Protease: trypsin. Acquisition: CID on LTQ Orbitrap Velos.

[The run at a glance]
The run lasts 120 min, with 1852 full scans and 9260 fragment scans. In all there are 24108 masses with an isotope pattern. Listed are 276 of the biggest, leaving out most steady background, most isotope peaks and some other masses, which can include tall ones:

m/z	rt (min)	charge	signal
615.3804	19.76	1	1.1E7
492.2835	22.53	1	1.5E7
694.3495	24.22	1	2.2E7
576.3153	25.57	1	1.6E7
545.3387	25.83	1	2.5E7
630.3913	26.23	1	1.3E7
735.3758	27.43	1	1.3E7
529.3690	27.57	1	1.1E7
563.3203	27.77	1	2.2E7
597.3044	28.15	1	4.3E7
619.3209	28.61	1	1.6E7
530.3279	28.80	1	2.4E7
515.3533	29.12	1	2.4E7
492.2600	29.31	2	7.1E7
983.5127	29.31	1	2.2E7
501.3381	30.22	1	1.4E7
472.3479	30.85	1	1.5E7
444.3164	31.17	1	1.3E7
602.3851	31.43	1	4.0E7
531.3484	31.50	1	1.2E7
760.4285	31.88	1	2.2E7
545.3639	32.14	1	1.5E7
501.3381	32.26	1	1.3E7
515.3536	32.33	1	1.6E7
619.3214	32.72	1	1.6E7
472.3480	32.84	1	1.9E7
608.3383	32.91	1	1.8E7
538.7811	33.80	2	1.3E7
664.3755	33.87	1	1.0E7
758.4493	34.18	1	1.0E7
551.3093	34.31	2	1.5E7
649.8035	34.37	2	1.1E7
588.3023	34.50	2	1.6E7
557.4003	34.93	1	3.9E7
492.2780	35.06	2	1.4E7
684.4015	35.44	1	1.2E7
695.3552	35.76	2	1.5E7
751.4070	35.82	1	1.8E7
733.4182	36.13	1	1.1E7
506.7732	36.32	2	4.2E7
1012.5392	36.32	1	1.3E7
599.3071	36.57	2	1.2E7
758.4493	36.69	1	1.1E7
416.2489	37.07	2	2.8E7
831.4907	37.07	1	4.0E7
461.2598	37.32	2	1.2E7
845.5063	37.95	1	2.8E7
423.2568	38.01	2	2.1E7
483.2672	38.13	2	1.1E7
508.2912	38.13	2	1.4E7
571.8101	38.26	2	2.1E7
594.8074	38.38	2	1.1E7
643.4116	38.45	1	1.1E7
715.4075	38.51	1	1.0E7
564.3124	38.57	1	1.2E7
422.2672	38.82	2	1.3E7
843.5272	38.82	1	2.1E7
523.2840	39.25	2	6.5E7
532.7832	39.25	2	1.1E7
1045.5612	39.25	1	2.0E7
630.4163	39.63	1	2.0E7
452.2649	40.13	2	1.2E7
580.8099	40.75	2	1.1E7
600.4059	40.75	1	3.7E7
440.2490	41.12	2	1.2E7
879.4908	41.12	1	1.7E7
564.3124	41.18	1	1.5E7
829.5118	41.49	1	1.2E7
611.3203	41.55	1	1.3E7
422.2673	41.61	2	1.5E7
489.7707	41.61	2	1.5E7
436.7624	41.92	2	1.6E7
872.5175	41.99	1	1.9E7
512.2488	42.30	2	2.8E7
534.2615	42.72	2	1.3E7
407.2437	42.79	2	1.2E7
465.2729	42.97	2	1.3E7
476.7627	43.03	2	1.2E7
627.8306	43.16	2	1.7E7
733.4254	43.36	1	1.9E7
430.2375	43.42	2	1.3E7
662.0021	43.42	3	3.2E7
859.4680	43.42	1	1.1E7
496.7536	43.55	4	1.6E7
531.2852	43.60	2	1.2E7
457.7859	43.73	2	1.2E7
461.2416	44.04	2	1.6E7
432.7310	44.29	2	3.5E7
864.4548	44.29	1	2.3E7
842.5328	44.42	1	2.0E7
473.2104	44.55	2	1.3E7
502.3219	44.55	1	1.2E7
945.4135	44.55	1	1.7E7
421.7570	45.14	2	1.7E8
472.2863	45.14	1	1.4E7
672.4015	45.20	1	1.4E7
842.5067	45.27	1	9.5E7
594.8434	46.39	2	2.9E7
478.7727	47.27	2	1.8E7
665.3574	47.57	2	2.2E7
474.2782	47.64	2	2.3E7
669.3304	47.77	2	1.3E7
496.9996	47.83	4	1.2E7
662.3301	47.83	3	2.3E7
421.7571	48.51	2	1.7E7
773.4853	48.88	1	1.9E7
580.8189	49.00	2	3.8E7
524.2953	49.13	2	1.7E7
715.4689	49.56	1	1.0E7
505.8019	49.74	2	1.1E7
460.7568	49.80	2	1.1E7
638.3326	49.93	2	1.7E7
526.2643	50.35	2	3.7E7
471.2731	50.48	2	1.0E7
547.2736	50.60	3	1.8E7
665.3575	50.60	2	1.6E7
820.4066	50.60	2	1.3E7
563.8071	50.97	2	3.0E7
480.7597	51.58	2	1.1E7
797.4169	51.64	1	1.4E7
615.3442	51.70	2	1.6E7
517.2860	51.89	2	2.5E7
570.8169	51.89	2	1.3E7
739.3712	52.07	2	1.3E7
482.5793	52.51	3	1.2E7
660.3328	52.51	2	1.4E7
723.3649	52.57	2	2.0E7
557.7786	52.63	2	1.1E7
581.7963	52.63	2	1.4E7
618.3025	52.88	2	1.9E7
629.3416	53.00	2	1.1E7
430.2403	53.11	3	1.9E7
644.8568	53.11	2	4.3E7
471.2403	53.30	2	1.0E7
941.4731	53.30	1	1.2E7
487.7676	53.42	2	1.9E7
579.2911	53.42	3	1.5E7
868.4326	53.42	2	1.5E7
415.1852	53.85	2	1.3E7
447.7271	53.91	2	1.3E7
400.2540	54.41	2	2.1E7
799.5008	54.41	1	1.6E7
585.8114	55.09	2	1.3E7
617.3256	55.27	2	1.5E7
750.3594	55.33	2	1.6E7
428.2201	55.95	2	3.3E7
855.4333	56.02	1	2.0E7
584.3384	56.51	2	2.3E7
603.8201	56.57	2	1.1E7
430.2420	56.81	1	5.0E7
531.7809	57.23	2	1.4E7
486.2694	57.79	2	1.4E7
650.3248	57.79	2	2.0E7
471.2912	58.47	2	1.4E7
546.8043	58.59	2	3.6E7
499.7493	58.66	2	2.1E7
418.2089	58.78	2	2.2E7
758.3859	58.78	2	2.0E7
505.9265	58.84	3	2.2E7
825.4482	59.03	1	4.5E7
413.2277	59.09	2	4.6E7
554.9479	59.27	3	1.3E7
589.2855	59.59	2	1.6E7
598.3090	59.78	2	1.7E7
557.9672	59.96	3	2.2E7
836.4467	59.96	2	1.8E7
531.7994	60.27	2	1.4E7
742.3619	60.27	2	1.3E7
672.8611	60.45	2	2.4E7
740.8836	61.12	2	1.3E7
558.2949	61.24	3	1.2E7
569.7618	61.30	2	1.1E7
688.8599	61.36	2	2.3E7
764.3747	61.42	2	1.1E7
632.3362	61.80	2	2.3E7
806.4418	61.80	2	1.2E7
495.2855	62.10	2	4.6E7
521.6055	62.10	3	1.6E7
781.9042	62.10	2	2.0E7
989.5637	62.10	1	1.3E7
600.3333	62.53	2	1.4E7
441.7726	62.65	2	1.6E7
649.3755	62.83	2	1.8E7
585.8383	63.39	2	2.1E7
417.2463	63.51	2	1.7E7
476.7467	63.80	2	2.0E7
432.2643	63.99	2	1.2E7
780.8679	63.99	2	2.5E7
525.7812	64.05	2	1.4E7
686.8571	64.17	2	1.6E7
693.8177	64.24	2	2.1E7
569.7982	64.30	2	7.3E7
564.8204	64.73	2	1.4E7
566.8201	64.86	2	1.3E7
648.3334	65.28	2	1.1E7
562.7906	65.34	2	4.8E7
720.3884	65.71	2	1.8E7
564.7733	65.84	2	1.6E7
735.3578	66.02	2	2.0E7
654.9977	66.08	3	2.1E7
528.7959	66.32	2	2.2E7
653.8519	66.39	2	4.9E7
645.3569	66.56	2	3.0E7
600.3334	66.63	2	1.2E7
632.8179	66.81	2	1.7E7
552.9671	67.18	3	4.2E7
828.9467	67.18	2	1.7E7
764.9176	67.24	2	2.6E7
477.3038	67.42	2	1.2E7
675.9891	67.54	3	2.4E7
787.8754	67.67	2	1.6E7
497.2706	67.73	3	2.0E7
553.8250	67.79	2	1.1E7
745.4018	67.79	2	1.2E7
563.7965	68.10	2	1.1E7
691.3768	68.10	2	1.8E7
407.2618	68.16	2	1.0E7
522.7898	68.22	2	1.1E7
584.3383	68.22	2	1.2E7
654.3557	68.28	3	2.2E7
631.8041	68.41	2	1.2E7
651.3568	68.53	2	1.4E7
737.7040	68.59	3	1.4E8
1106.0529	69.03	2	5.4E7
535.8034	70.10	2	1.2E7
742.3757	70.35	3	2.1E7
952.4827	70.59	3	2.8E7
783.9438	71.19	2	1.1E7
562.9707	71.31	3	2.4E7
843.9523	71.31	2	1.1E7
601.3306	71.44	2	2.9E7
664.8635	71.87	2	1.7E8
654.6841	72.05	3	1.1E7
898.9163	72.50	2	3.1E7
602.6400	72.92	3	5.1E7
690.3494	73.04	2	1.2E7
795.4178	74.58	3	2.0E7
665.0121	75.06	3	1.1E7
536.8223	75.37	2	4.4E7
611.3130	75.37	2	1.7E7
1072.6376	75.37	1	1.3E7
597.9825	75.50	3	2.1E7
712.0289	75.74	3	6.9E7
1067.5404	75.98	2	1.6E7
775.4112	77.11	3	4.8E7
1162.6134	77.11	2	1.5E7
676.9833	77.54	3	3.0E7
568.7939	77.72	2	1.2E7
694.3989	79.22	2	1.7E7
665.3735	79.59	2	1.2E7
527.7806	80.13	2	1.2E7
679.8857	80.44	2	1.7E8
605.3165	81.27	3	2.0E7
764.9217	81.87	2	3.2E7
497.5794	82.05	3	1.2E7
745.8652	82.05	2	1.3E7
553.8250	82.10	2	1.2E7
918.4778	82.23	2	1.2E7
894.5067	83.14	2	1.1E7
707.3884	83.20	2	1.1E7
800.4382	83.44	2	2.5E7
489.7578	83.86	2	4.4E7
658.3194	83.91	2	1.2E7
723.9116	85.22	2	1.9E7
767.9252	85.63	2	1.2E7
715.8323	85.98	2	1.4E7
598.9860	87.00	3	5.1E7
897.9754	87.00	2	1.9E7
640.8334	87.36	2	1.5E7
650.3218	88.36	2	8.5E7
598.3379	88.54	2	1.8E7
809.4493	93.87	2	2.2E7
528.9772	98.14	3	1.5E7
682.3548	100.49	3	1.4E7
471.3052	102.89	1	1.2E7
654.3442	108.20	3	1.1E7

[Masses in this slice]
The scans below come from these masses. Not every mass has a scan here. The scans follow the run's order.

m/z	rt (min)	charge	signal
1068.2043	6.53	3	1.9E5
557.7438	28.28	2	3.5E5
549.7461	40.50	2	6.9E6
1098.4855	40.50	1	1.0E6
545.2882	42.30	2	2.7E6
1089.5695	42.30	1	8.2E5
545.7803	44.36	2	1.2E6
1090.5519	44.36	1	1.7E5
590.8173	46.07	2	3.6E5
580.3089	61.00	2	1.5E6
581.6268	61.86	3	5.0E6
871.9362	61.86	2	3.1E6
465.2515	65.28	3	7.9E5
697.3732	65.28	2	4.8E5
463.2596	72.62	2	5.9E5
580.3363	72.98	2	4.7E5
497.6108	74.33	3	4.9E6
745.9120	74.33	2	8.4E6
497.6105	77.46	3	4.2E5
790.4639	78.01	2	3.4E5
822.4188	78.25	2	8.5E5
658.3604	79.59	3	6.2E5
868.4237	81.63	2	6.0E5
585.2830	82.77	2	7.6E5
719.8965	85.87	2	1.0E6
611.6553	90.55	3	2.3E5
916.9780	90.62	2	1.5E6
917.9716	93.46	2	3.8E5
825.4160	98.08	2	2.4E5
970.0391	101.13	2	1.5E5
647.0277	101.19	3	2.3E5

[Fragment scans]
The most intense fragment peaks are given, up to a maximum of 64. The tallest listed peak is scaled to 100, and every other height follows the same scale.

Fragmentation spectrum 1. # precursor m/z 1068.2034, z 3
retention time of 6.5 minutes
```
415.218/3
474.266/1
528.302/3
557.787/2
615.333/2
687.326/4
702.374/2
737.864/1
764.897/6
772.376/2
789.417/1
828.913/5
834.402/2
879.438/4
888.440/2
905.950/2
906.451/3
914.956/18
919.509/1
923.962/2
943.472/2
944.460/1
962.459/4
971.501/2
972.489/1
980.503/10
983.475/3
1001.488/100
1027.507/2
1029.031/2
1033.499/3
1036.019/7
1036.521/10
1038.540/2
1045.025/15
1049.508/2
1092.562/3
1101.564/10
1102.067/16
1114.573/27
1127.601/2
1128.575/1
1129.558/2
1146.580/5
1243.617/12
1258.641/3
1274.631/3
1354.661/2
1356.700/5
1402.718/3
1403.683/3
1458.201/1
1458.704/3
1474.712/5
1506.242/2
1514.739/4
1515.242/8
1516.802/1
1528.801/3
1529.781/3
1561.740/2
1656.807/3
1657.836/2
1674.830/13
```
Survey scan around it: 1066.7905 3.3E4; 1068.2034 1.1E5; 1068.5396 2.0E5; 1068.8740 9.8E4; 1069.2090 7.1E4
Best match: SNLDSGIFQALQEASITALELPDSDLDALR [99%]
Peaks accounted for: 474.27 y4, 702.37 y6, 789.42 y7, 1001.49 y9, 1114.57 y10, 557.79 y10^2, 1243.62 y11, 1356.70 y12, 1528.80 y14, 764.90 y14^2, 1029.03 y19^2, 1258.64 y23^2, 687.33 b7, 834.40 b8, 962.46 b9, 1033.50 b10, 1146.58 b11, 1274.63 b12, 1403.68 b13, 1474.71 b14, 1561.74 b15, 1674.83 b16, 772.38 y7-NH3, 983.48 y9-H2O, 944.46 b9-H2O, 1128.58 b11-H2O, 1129.56 b11-NH3, 1656.81 b16-H2O, 1657.84 b16-NH3, 415.22 internal TALE

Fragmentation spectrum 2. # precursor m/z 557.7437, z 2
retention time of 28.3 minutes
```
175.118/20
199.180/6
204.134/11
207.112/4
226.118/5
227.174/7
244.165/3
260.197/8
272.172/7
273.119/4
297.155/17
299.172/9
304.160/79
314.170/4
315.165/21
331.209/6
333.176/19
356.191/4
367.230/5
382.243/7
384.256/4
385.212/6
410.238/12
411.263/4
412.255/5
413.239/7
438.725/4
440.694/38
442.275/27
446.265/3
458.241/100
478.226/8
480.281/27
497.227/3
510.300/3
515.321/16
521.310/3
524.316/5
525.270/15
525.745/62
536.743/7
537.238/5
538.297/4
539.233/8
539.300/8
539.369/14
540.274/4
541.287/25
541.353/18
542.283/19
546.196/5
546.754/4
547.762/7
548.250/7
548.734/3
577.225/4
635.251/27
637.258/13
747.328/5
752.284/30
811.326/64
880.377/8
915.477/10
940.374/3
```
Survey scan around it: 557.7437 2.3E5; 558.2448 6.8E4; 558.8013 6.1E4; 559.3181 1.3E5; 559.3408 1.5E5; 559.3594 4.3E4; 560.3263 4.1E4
Best match: SFKDAM[Oxidation]DER [99%]
Peaks accounted for: 175.12 y1, 304.16 y2, 637.26 y5, 752.28 y6, 880.38 y7, 440.69 y7^2, 478.23 b4, 811.33 b7, 940.37 b8, 747.33 b7-CH4SO, 207.11 a2, 525.75 precursor-CH4SO^2, 548.73 precursor-H2O^2, 315.17 internal KDA

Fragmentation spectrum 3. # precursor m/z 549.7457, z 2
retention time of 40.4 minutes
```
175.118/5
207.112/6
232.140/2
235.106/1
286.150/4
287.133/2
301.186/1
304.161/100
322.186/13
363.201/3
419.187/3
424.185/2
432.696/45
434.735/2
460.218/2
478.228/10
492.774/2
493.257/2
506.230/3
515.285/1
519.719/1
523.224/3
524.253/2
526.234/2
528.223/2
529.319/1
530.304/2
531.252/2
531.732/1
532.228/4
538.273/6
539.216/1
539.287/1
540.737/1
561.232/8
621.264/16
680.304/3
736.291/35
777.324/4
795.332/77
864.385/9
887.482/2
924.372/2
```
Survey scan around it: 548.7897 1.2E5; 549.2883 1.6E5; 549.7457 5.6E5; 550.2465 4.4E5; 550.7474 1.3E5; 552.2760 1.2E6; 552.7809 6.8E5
Relative to scan 2, the neutral mass is about 16.00 Da lighter. Shared peaks include scan 2's b4, y1 and y2. Moved by the same mass: that scan's b7 to 795.33, b8 to 924.37, y5 to 621.26, y6 to 736.29, y7 to 864.39.
Best match: SFKDAMDER [99%]
Peaks accounted for: 175.12 y1, 304.16 y2, 419.19 y3, 621.26 y5, 736.29 y6, 864.39 y7, 432.70 y7^2, 506.23 y8^2, 235.11 b2, 363.20 b3, 478.23 b4, 680.30 b6, 795.33 b7, 924.37 b8, 286.15 y2-H2O, 287.13 y2-NH3, 424.19 y7-NH3^2, 460.22 b4-H2O, 531.25 b5-H2O, 777.32 b7-H2O, 207.11 a2, 540.74 precursor-H2O^2

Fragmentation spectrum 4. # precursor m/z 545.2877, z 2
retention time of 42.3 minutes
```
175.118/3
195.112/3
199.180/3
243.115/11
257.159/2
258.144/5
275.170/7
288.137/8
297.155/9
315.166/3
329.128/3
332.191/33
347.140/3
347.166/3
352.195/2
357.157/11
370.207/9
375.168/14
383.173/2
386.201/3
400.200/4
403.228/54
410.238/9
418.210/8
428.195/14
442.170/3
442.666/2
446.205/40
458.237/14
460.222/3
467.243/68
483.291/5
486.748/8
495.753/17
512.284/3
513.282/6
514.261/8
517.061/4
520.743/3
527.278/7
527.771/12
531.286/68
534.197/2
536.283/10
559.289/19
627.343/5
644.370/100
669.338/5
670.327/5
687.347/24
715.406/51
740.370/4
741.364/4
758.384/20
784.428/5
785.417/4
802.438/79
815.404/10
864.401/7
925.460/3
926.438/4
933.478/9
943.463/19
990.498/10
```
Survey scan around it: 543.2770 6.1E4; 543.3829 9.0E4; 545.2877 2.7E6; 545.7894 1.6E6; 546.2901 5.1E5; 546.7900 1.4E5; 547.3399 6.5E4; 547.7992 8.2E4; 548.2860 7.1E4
Best match: VGMSALQAGQK [99%]
Peaks accounted for: 275.17 y2, 332.19 y3, 403.23 y4, 531.29 y5, 644.37 y6, 715.41 y7, 802.44 y8, 933.48 y9, 467.24 y9^2, 990.50 y10, 495.75 y10^2, 288.14 b3, 375.17 b4, 446.21 b5, 559.29 b6, 687.35 b7, 758.38 b8, 815.40 b9, 943.46 b10, 257.16 y2-H2O, 258.14 y2-NH3, 315.17 y3-NH3, 386.20 y4-NH3, 514.26 y5-NH3, 627.34 y6-NH3, 784.43 y8-H2O, 785.42 y8-NH3, 458.24 y9-H2O^2, 486.75 y10-H2O^2, 357.16 b4-H2O, 428.20 b5-H2O, 669.34 b7-H2O, 670.33 b7-NH3, 740.37 b8-H2O, 925.46 b10-H2O, 926.44 b10-NH3, 418.21 a5, 536.28 precursor-H2O^2, 347.14 internal GMSA, 370.21 internal LQAG

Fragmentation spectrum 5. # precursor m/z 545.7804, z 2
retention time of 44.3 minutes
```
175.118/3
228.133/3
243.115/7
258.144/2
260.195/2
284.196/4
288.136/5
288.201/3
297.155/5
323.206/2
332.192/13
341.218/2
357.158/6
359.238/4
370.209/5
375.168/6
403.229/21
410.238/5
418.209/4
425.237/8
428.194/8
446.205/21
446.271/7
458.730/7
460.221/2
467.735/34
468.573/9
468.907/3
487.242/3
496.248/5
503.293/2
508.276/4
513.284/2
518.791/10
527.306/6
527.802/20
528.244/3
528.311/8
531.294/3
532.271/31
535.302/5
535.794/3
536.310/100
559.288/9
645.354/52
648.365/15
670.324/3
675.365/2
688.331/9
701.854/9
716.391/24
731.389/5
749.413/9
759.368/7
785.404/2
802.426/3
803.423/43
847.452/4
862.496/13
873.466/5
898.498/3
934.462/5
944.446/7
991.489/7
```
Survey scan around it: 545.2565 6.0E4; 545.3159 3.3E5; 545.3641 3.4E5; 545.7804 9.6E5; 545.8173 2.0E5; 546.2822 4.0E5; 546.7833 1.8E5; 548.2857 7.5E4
Compared with scan 4, the neutral mass is about 0.99 Da heavier. The peaks in common include scan 4's b3, b4, b5, b6, y3 and y4. Shifted by that mass: that scan's b7 to 688.33, b8 to 759.37, b10 to 944.45, y5 to 532.27, y6 to 645.35.
Best match: VGMSALQ[Deamidated]AGQK [99%]
Peaks accounted for: 332.19 y3, 403.23 y4, 532.27 y5, 645.35 y6, 716.39 y7, 803.42 y8, 934.46 y9, 467.74 y9^2, 991.49 y10, 496.25 y10^2, 288.14 b3, 375.17 b4, 446.21 b5, 559.29 b6, 688.33 b7, 759.37 b8, 944.45 b10, 258.14 y2-NH3, 458.73 y9-H2O^2, 487.24 y10-H2O^2, 357.16 b4-H2O, 428.19 b5-H2O, 670.32 b7-H2O, 418.21 a5, 531.29 a6

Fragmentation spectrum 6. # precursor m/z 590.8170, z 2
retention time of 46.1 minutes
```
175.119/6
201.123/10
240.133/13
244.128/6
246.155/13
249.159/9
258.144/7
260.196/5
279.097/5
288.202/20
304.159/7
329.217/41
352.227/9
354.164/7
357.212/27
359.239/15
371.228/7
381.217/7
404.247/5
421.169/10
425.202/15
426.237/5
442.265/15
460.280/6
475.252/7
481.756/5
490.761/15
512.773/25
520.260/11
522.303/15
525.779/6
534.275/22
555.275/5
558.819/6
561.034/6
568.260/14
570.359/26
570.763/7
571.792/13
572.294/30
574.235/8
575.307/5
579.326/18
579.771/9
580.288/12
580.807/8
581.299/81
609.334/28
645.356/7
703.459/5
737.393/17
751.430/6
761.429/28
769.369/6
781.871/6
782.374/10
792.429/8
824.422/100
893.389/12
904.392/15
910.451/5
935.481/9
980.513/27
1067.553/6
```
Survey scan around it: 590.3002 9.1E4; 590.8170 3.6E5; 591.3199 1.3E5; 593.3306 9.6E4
Best match: ISGVSQSYIAR [99%]
Peaks accounted for: 175.12 y1, 246.16 y2, 359.24 y3, 522.30 y4, 609.33 y5, 737.39 y6, 824.42 y7, 980.51 y9, 490.76 y9^2, 1067.55 y10, 534.28 y10^2, 201.12 b2, 258.14 b3, 357.21 b4, 935.48 b9, 481.76 y9-H2O^2, 240.13 b3-H2O, 426.24 b5-H2O, 555.28 b6-NH3, 329.22 a4, 244.13 internal SGV

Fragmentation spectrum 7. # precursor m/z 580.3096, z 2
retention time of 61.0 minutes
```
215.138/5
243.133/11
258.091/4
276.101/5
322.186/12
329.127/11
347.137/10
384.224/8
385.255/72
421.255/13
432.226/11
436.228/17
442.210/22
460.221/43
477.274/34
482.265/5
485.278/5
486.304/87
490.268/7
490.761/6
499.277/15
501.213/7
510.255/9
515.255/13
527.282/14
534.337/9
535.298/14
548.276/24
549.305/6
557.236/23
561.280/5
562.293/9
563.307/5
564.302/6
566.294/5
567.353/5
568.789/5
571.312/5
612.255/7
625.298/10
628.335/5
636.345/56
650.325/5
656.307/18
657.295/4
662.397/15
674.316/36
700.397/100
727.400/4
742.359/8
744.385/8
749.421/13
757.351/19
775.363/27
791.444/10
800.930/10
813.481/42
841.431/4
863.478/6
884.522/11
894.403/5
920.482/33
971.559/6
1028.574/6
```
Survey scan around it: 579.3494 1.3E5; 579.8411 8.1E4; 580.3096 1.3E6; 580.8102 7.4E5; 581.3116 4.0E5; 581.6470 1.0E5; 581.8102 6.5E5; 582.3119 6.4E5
Best match: MGSALDVTPLR [99%]
Peaks accounted for: 385.26 y3, 486.30 y4, 700.40 y6, 813.48 y7, 884.52 y8, 971.56 y9, 1028.57 y10, 276.10 b3, 347.14 b4, 460.22 b5, 674.32 b7, 775.36 b8, 477.27 y9-H2O^2, 258.09 b3-H2O, 329.13 b4-H2O, 442.21 b5-H2O, 557.24 b6-H2O, 656.31 b7-H2O, 757.35 b8-H2O, 432.23 a5

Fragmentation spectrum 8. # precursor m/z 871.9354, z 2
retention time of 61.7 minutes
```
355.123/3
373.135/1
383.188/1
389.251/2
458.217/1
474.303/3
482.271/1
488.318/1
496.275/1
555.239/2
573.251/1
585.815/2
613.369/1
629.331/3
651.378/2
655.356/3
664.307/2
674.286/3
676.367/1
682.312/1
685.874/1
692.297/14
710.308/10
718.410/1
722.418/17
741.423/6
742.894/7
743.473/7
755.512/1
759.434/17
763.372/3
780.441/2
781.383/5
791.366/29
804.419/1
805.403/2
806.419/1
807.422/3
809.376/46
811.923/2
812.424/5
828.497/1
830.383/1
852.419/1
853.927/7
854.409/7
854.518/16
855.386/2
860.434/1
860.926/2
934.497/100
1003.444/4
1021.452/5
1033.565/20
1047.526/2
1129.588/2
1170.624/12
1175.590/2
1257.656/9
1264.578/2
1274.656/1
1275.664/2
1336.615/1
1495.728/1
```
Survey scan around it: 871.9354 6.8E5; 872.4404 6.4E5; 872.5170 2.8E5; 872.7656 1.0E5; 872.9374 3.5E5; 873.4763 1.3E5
Best match: EENLSHVPDAYVLTR [99%]
Peaks accounted for: 389.25 y3, 488.32 y4, 651.38 y5, 722.42 y6, 934.50 y8, 1033.57 y9, 1170.62 y10, 585.82 y10^2, 1257.66 y11, 629.33 y11^2, 685.87 y12^2, 742.89 y13^2, 807.42 y14^2, 373.14 b3, 573.25 b5, 710.31 b6, 809.38 b7, 1021.45 b9, 355.12 b3-H2O, 555.24 b5-H2O, 692.30 b6-H2O, 791.37 b7-H2O, 1003.44 b9-H2O, 1336.62 b12-H2O, 682.31 a6, 781.38 a7, 383.19 internal VPDA

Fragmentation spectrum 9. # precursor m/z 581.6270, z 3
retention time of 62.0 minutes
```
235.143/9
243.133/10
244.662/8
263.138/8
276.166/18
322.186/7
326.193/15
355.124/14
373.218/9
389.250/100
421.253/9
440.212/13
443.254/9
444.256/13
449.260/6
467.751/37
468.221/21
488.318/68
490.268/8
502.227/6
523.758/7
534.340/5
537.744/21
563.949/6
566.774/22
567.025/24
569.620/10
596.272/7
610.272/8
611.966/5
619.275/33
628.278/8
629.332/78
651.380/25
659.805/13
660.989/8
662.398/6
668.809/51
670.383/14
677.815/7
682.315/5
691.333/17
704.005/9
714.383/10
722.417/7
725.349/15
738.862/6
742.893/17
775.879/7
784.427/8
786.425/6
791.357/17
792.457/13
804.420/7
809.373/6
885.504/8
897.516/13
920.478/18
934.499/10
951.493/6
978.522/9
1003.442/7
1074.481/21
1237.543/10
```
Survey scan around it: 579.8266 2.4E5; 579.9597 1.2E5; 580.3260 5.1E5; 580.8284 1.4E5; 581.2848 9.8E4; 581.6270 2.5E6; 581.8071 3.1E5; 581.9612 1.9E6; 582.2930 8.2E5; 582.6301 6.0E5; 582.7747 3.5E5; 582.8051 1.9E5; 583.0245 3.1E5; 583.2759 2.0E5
Same neutral mass as scan 8, at another charge and at about the same time. Shared peaks include scan 8's b7, y3, y4, y5, y6, y8, y11^2 and y13^2.
Best match: EENLSHVPDAYVLTR [99%]
Peaks accounted for: 276.17 y2, 389.25 y3, 488.32 y4, 244.66 y4^2, 651.38 y5, 326.19 y5^2, 722.42 y6, 934.50 y8, 467.75 y8^2, 629.33 y11^2, 742.89 y13^2, 809.37 b7, 628.28 b11^2, 677.82 b12^2, 355.12 b3-H2O, 1003.44 b9-H2O, 502.23 b9-H2O^2, 1074.48 b10-H2O, 537.74 b10-H2O^2, 1237.54 b11-H2O, 619.28 b11-H2O^2, 668.81 b12-H2O^2, 725.35 b13-H2O^2, 775.88 b14-H2O^2, 235.14 internal YV-CO, 263.14 internal YV

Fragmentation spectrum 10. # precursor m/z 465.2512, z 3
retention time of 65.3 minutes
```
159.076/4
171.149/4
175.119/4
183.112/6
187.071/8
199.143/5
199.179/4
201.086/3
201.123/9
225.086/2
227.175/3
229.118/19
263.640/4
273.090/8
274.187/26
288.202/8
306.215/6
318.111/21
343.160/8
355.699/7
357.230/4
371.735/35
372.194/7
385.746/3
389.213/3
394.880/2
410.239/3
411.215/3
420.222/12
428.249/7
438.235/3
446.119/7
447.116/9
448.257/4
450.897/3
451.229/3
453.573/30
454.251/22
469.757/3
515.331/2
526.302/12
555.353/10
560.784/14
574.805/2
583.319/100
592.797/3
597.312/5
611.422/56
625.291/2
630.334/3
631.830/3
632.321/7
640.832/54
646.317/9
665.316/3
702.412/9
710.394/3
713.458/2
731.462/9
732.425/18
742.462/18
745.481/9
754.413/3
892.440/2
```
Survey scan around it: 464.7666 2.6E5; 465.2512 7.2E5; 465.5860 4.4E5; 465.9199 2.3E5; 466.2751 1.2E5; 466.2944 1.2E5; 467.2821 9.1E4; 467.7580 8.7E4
Best match: IDNLVQ[Deamidated]IAHN[Deamidated]VR [99%]
Peaks accounted for: 175.12 y1, 274.19 y2, 389.21 y3, 263.64 y4^2, 597.31 y5, 710.39 y6, 355.70 y6^2, 420.22 y7^2, 469.76 y8^2, 526.30 y9^2, 583.32 y10^2, 640.83 y11^2, 229.12 b2, 343.16 b3, 560.78 b10^2, 574.81 y10-NH3^2, 631.83 y11-H2O^2, 632.32 y11-NH3^2, 438.24 b4-H2O, 201.12 a2, 451.23 internal Q[Deamidated]IAH

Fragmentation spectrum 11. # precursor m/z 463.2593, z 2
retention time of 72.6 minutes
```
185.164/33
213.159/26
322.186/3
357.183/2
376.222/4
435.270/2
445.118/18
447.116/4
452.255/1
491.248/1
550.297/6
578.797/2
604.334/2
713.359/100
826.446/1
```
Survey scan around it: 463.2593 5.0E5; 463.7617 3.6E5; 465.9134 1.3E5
Best match: VIYDLFR [99%]
Peaks accounted for: 322.19 y2, 435.27 y3, 550.30 y4, 713.36 y5, 357.18 y5^2, 826.45 y6, 213.16 b2, 376.22 b3, 491.25 b4, 604.33 b5, 185.16 a2

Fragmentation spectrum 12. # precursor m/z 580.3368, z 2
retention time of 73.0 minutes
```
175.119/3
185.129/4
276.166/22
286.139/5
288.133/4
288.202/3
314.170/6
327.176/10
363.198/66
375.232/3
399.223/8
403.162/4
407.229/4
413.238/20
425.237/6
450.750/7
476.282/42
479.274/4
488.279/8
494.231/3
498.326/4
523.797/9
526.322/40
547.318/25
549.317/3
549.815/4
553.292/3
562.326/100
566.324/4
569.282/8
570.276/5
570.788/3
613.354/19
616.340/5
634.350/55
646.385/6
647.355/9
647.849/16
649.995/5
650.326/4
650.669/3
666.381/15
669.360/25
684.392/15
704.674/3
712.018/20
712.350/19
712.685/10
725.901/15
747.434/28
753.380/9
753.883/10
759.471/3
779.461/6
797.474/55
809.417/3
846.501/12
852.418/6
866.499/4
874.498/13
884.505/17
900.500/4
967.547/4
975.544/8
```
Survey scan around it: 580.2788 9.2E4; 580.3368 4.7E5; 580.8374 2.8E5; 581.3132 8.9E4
Best match: ALEVLSALSTR [99%]
Peaks accounted for: 175.12 y1, 276.17 y2, 363.20 y3, 476.28 y4, 547.32 y5, 634.35 y6, 747.43 y7, 846.50 y8, 975.54 y9, 488.28 y9^2, 185.13 b2, 314.17 b3, 413.24 b4, 526.32 b5, 613.35 b6, 684.39 b7, 797.47 b8, 884.51 b9, 616.34 y6-H2O, 479.27 y9-H2O^2, 666.38 b7-H2O, 779.46 b8-H2O, 866.50 b9-H2O, 967.55 b10-H2O, 498.33 a5

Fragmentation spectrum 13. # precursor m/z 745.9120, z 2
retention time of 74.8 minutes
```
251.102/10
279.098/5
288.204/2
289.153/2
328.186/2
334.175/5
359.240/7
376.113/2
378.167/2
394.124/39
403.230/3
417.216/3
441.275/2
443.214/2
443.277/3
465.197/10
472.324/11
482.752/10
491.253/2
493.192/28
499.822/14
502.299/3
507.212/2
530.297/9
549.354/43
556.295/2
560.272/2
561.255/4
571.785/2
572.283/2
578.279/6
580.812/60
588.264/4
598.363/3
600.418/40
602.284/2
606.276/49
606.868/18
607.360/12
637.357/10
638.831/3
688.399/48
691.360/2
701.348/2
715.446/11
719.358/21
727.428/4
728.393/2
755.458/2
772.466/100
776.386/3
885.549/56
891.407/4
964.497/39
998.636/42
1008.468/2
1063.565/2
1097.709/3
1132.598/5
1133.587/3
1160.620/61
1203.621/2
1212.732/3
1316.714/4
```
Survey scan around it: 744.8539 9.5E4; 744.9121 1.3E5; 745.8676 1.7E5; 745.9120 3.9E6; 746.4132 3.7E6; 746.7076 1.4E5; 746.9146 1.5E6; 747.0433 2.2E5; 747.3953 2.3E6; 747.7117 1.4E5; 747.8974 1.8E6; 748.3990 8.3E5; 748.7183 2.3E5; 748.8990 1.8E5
Best match: DYDVLIGDKLALR [99%]
Peaks accounted for: 288.20 y2, 359.24 y3, 472.32 y4, 600.42 y5, 715.45 y6, 772.47 y7, 885.55 y8, 443.28 y8^2, 998.64 y9, 499.82 y9^2, 1097.71 y10, 549.35 y10^2, 1212.73 y11, 606.87 y11^2, 688.40 y12^2, 279.10 b2, 394.12 b3, 493.19 b4, 606.28 b5, 719.36 b6, 776.39 b7, 891.41 b8, 1132.60 b10, 1203.62 b11, 1316.71 b12, 376.11 b3-H2O, 588.26 b5-H2O, 701.35 b6-H2O, 251.10 a2, 465.20 a4, 578.28 a5, 691.36 a6, 328.19 internal DVL, 378.17 internal YDV, 491.25 internal YDVL

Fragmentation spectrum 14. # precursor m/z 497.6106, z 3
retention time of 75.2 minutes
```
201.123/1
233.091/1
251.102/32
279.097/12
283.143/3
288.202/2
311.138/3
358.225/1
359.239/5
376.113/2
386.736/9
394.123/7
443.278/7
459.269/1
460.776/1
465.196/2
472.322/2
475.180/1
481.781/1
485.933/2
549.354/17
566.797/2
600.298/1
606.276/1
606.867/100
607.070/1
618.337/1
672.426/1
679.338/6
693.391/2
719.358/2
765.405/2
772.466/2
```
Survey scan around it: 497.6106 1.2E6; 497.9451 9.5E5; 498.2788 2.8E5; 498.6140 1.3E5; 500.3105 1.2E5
Same neutral mass as scan 13, in a different charge state and at about the same time. Recurring here: scan 13's b6, y2, y3, y4, y7, y8^2, y10^2 and y11^2.
Best match: DYDVLIGDKLALR [99%]
Peaks accounted for: 288.20 y2, 359.24 y3, 472.32 y4, 358.23 y6^2, 772.47 y7, 386.74 y7^2, 443.28 y8^2, 549.35 y10^2, 606.87 y11^2, 459.27 y12^3, 279.10 b2, 394.12 b3, 606.28 b5, 719.36 b6, 566.80 b10^2, 376.11 b3-H2O, 475.18 b4-H2O, 251.10 a2

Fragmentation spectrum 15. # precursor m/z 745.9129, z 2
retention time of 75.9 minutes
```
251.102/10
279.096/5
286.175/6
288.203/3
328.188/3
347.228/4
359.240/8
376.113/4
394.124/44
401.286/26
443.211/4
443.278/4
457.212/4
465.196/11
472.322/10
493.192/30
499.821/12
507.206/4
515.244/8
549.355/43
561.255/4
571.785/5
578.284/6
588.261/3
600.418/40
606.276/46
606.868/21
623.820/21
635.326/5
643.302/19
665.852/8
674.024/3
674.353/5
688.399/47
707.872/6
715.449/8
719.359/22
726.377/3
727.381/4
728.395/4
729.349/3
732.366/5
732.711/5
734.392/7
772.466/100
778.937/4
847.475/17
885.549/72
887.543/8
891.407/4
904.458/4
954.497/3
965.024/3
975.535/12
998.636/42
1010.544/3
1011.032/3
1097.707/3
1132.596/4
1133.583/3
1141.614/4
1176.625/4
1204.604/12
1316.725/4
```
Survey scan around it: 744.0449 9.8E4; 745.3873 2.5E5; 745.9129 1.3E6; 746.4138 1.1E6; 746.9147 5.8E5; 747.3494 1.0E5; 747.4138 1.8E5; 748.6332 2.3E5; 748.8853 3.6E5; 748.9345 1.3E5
The same neutral mass as scan 14, at another charge. Recurring here: that scan's b6, y2, y3, y4, y7, y8^2, y10^2 and y11^2.
Best match: DYDVLIGDKLALR [99%]
Peaks accounted for: 288.20 y2, 359.24 y3, 472.32 y4, 600.42 y5, 715.45 y6, 772.47 y7, 885.55 y8, 443.28 y8^2, 998.64 y9, 499.82 y9^2, 1097.71 y10, 549.36 y10^2, 606.87 y11^2, 688.40 y12^2, 279.10 b2, 394.12 b3, 493.19 b4, 606.28 b5, 719.36 b6, 891.41 b8, 1132.60 b10, 376.11 b3-H2O, 588.26 b5-H2O, 251.10 a2, 465.20 a4, 578.28 a5, 328.19 internal DVL

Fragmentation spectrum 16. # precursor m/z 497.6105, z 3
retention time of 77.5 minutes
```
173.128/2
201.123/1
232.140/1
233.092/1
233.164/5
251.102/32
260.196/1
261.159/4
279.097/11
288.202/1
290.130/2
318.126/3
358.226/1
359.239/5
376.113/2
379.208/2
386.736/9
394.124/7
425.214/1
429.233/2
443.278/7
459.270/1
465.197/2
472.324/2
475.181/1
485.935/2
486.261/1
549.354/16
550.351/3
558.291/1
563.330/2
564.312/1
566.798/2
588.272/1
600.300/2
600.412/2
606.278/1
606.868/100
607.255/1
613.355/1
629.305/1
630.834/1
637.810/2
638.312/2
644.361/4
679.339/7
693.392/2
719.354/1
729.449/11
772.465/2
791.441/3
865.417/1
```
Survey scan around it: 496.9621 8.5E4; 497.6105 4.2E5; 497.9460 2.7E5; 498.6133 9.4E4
The same neutral mass as scan 13, at another charge, but 3 min later. Recurring here: that scan's y2, y3, y4, y5, y7, y8^2, y10^2 and y11^2.
Best match: DYDVLIGDKLALR [99%]
Peaks accounted for: 288.20 y2, 359.24 y3, 472.32 y4, 600.41 y5, 358.23 y6^2, 772.47 y7, 386.74 y7^2, 443.28 y8^2, 549.35 y10^2, 606.87 y11^2, 459.27 y12^3, 279.10 b2, 394.12 b3, 606.28 b5, 719.35 b6, 566.80 b10^2, 376.11 b3-H2O, 475.18 b4-H2O, 251.10 a2

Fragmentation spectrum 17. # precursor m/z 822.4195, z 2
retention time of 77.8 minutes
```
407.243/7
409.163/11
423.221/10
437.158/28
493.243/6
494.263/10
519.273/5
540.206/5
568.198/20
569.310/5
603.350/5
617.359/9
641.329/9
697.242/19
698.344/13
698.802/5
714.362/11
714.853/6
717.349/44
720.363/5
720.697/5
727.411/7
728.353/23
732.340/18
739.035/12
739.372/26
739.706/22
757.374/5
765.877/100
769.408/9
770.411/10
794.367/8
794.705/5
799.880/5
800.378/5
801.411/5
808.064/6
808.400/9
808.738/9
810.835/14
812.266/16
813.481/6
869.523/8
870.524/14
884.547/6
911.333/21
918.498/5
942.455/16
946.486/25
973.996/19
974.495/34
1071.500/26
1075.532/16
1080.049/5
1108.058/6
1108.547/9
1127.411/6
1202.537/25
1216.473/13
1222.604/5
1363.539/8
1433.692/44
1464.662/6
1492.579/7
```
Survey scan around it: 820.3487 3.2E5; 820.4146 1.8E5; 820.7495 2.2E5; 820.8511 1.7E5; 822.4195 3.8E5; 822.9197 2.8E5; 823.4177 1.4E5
Best match: LPPNFEPVEMIETK [90%]
Peaks accounted for: 946.49 y8, 1075.53 y9, 1222.60 y10, 1433.69 y12, 717.35 y12^2, 765.88 y13^2, 569.31 b5, 698.34 b6

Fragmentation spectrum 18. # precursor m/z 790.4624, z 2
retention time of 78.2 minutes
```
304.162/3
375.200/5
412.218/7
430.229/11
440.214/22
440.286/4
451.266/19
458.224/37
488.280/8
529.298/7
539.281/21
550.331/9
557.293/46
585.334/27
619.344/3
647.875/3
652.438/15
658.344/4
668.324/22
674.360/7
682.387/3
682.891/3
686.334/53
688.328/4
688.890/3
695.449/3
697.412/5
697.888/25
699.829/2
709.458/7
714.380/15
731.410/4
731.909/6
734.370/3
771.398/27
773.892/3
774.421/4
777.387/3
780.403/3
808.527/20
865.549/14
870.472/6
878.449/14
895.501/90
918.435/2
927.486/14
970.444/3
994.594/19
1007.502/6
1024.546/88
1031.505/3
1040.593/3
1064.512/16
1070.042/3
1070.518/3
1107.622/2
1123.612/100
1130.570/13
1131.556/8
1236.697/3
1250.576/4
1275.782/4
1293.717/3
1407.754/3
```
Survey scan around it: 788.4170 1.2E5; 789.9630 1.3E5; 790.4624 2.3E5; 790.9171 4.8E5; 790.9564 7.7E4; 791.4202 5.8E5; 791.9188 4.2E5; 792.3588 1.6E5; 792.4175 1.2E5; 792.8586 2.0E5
Best match: LLVAAAIGVGEPAIER selected as M+1 [99%]
Peaks accounted for: 304.16 y2, 488.28 y4, 585.33 y5, 714.38 y6, 771.40 y7, 870.47 y8, 927.49 y9, 652.44 b7, 709.46 b8, 808.53 b9, 865.55 b10, 994.59 b11, 1275.78 b14

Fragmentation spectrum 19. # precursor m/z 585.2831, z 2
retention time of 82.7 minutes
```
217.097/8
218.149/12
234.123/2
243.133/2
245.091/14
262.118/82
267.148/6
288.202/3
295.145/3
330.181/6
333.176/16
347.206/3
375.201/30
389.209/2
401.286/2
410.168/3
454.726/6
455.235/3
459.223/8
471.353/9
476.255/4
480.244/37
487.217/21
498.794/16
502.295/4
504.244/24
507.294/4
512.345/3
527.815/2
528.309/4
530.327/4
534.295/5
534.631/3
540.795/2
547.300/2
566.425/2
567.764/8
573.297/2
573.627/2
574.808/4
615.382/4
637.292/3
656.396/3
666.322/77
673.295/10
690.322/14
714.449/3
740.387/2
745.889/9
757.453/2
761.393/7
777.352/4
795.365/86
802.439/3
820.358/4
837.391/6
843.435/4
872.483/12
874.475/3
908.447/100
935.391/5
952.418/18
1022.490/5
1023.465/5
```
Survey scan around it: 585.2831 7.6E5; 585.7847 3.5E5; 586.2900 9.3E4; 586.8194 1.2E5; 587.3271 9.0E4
Best match: FNIEWFDAK [99%]
Peaks accounted for: 218.15 y2, 333.18 y3, 480.24 y4, 666.32 y5, 795.37 y6, 908.45 y7, 454.73 y7^2, 1022.49 y8, 262.12 b2, 375.20 b3, 504.24 b4, 690.32 b5, 837.39 b6, 952.42 b7, 777.35 y6-H2O, 245.09 b2-NH3, 487.22 b4-NH3, 673.30 b5-NH3, 820.36 b6-NH3, 935.39 b7-NH3, 234.12 a2, 347.21 a3, 243.13 internal IE

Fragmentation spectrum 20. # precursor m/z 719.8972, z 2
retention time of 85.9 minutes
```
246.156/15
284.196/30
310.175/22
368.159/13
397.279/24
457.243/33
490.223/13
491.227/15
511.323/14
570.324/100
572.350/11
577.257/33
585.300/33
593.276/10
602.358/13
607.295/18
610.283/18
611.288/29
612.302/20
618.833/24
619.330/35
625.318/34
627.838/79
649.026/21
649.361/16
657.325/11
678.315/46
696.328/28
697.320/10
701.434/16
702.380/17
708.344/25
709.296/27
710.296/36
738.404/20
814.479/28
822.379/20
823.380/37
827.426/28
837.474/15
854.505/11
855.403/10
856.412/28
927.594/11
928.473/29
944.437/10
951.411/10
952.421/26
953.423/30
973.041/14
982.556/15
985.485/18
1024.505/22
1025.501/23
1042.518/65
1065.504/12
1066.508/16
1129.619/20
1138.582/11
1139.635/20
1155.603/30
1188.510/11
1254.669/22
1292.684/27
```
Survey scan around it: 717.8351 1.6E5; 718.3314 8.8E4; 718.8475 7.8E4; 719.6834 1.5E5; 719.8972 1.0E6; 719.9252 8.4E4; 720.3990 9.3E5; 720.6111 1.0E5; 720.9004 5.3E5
Best match: AIVLNTIEQFYK [99%]
Peaks accounted for: 310.18 y2, 457.24 y3, 585.30 y4, 827.43 y6, 928.47 y7, 1042.52 y8, 1155.60 y9, 1254.67 y10, 627.84 y10^2, 284.20 b3, 397.28 b4, 511.32 b5, 982.56 b9, 1129.62 b10, 1292.68 b11, 696.33 y5-H2O, 697.32 y5-NH3, 1024.51 y8-H2O, 1138.58 y9-NH3, 618.83 y10-H2O^2, 619.33 y10-NH3^2, 837.47 b8-NH3, 1025.50 y8-H2O isotope

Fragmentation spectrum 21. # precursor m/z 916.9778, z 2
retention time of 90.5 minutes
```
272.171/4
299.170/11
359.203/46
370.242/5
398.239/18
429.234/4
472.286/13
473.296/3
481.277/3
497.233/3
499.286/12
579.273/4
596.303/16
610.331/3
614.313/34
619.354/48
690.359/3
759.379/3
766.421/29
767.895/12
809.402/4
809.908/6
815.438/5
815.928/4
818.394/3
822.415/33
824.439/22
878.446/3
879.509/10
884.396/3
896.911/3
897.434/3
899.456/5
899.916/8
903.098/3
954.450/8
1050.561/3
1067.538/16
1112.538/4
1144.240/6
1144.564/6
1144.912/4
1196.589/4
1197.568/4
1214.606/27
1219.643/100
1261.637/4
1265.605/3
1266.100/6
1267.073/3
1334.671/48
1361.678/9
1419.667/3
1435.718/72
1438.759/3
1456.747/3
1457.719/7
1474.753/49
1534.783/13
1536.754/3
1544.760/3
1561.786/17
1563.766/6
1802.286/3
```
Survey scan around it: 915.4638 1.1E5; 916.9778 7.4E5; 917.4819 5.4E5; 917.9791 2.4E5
Best match: GQLVTDPNELFFLSPR [99%]
Peaks accounted for: 272.17 y2, 359.20 y3, 472.29 y4, 619.35 y5, 766.42 y6, 879.51 y7, 1219.64 y10, 610.33 y10^2, 1334.67 y11, 1435.72 y12, 1534.78 y13, 767.90 y13^2, 824.44 y14^2, 299.17 b3, 398.24 b4, 499.29 b5, 614.31 b6, 954.45 b9, 1067.54 b10, 1214.61 b11, 1361.68 b12, 1474.75 b13, 1561.79 b14, 759.38 y13-NH3^2, 815.44 y14-H2O^2, 815.93 y14-NH3^2, 481.28 b5-H2O, 596.30 b6-H2O, 1196.59 b11-H2O, 1197.57 b11-NH3, 1456.75 b13-H2O, 1457.72 b13-NH3, 1544.76 b14-NH3, 370.24 a4, 429.23 internal LVTD

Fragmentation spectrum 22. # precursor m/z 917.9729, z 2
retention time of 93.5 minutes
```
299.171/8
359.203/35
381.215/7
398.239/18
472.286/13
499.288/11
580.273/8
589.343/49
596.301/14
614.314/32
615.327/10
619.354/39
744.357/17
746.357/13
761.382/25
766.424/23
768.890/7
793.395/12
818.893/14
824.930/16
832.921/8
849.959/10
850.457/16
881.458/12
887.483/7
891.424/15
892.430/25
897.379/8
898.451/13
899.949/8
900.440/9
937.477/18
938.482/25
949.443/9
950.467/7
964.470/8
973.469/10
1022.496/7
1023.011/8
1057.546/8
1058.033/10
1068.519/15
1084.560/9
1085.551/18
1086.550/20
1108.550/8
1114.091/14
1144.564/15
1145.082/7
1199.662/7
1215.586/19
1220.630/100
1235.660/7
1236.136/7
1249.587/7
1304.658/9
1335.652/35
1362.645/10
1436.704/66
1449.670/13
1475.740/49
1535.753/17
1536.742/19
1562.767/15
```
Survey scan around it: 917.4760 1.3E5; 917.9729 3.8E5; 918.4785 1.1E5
Best match: GQLVTDPN[Deamidated]ELFFLSPR selected as M+1 [90%]
Peaks accounted for: 359.20 y3, 472.29 y4, 619.35 y5, 766.42 y6, 1220.63 y10, 1335.65 y11, 1436.70 y12, 824.93 y14^2, 299.17 b3, 398.24 b4, 499.29 b5, 614.31 b6, 1068.52 b10, 1215.59 b11, 1362.65 b12, 1475.74 b13, 1562.77 b14, 381.22 b4-NH3, 596.30 b6-H2O

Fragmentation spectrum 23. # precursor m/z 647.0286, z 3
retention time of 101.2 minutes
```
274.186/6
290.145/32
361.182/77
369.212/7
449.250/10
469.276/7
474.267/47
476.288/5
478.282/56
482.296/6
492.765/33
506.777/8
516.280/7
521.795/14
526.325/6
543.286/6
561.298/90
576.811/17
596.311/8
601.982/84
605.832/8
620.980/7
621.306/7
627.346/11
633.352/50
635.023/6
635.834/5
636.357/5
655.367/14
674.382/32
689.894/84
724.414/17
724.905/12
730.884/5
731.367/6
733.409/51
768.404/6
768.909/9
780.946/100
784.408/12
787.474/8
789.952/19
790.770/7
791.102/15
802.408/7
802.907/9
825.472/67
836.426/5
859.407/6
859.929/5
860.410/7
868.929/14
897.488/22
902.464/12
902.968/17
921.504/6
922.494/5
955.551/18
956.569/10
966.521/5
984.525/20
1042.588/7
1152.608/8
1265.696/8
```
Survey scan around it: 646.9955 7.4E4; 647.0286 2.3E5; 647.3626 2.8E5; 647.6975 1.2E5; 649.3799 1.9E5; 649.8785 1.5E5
Best match: PLTTLEEISPALLSLADR [99%]
Peaks accounted for: 290.15 y2, 361.18 y3, 474.27 y4, 561.30 y5, 674.38 y6, 787.47 y7, 955.55 y9, 478.28 y9^2, 1042.59 y10, 521.80 y10^2, 921.50 y17^2, 526.33 b5, 655.37 b6, 784.41 b7, 897.49 b8, 984.53 b9, 1152.61 b11, 1265.70 b12, 543.29 y5-H2O, 469.28 y9-H2O^2, 966.52 b9-H2O, 369.21 internal ISPA, 482.30 internal PALLS

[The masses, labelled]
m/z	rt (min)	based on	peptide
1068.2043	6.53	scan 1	SNLDSGIFQALQEASITALELPDSDLDALR
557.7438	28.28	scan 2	SFKDAM[Oxidation]DER
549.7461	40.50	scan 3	SFKDAMDER
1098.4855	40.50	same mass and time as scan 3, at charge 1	SFKDAMDER
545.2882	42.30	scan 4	VGMSALQAGQK
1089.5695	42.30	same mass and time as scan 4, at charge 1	VGMSALQAGQK
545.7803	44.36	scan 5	VGMSALQ[Deamidated]AGQK
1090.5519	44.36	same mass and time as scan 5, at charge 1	VGMSALQ[Deamidated]AGQK
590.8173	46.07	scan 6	ISGVSQSYIAR
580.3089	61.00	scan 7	MGSALDVTPLR
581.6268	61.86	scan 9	EENLSHVPDAYVLTR
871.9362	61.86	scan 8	EENLSHVPDAYVLTR
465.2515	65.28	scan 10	IDNLVQ[Deamidated]IAHN[Deamidated]VR
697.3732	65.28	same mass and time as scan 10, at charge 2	IDNLVQ[Deamidated]IAHN[Deamidated]VR
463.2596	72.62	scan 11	VIYDLFR
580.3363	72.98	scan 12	ALEVLSALSTR
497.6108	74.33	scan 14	DYDVLIGDKLALR
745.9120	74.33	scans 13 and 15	DYDVLIGDKLALR
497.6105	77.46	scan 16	DYDVLIGDKLALR
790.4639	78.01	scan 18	LLVAAAIGVGEPAIER selected as M+1
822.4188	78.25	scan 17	LPPNFEPVEMIETK
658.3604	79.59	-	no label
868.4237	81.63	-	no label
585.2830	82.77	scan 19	FNIEWFDAK
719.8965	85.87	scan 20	AIVLNTIEQFYK
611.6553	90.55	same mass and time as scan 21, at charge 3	GQLVTDPNELFFLSPR
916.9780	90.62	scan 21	GQLVTDPNELFFLSPR
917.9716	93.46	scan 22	GQLVTDPN[Deamidated]ELFFLSPR selected as M+1
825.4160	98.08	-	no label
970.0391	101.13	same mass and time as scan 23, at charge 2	PLTTLEEISPALLSLADR
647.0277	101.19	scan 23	PLTTLEEISPALLSLADR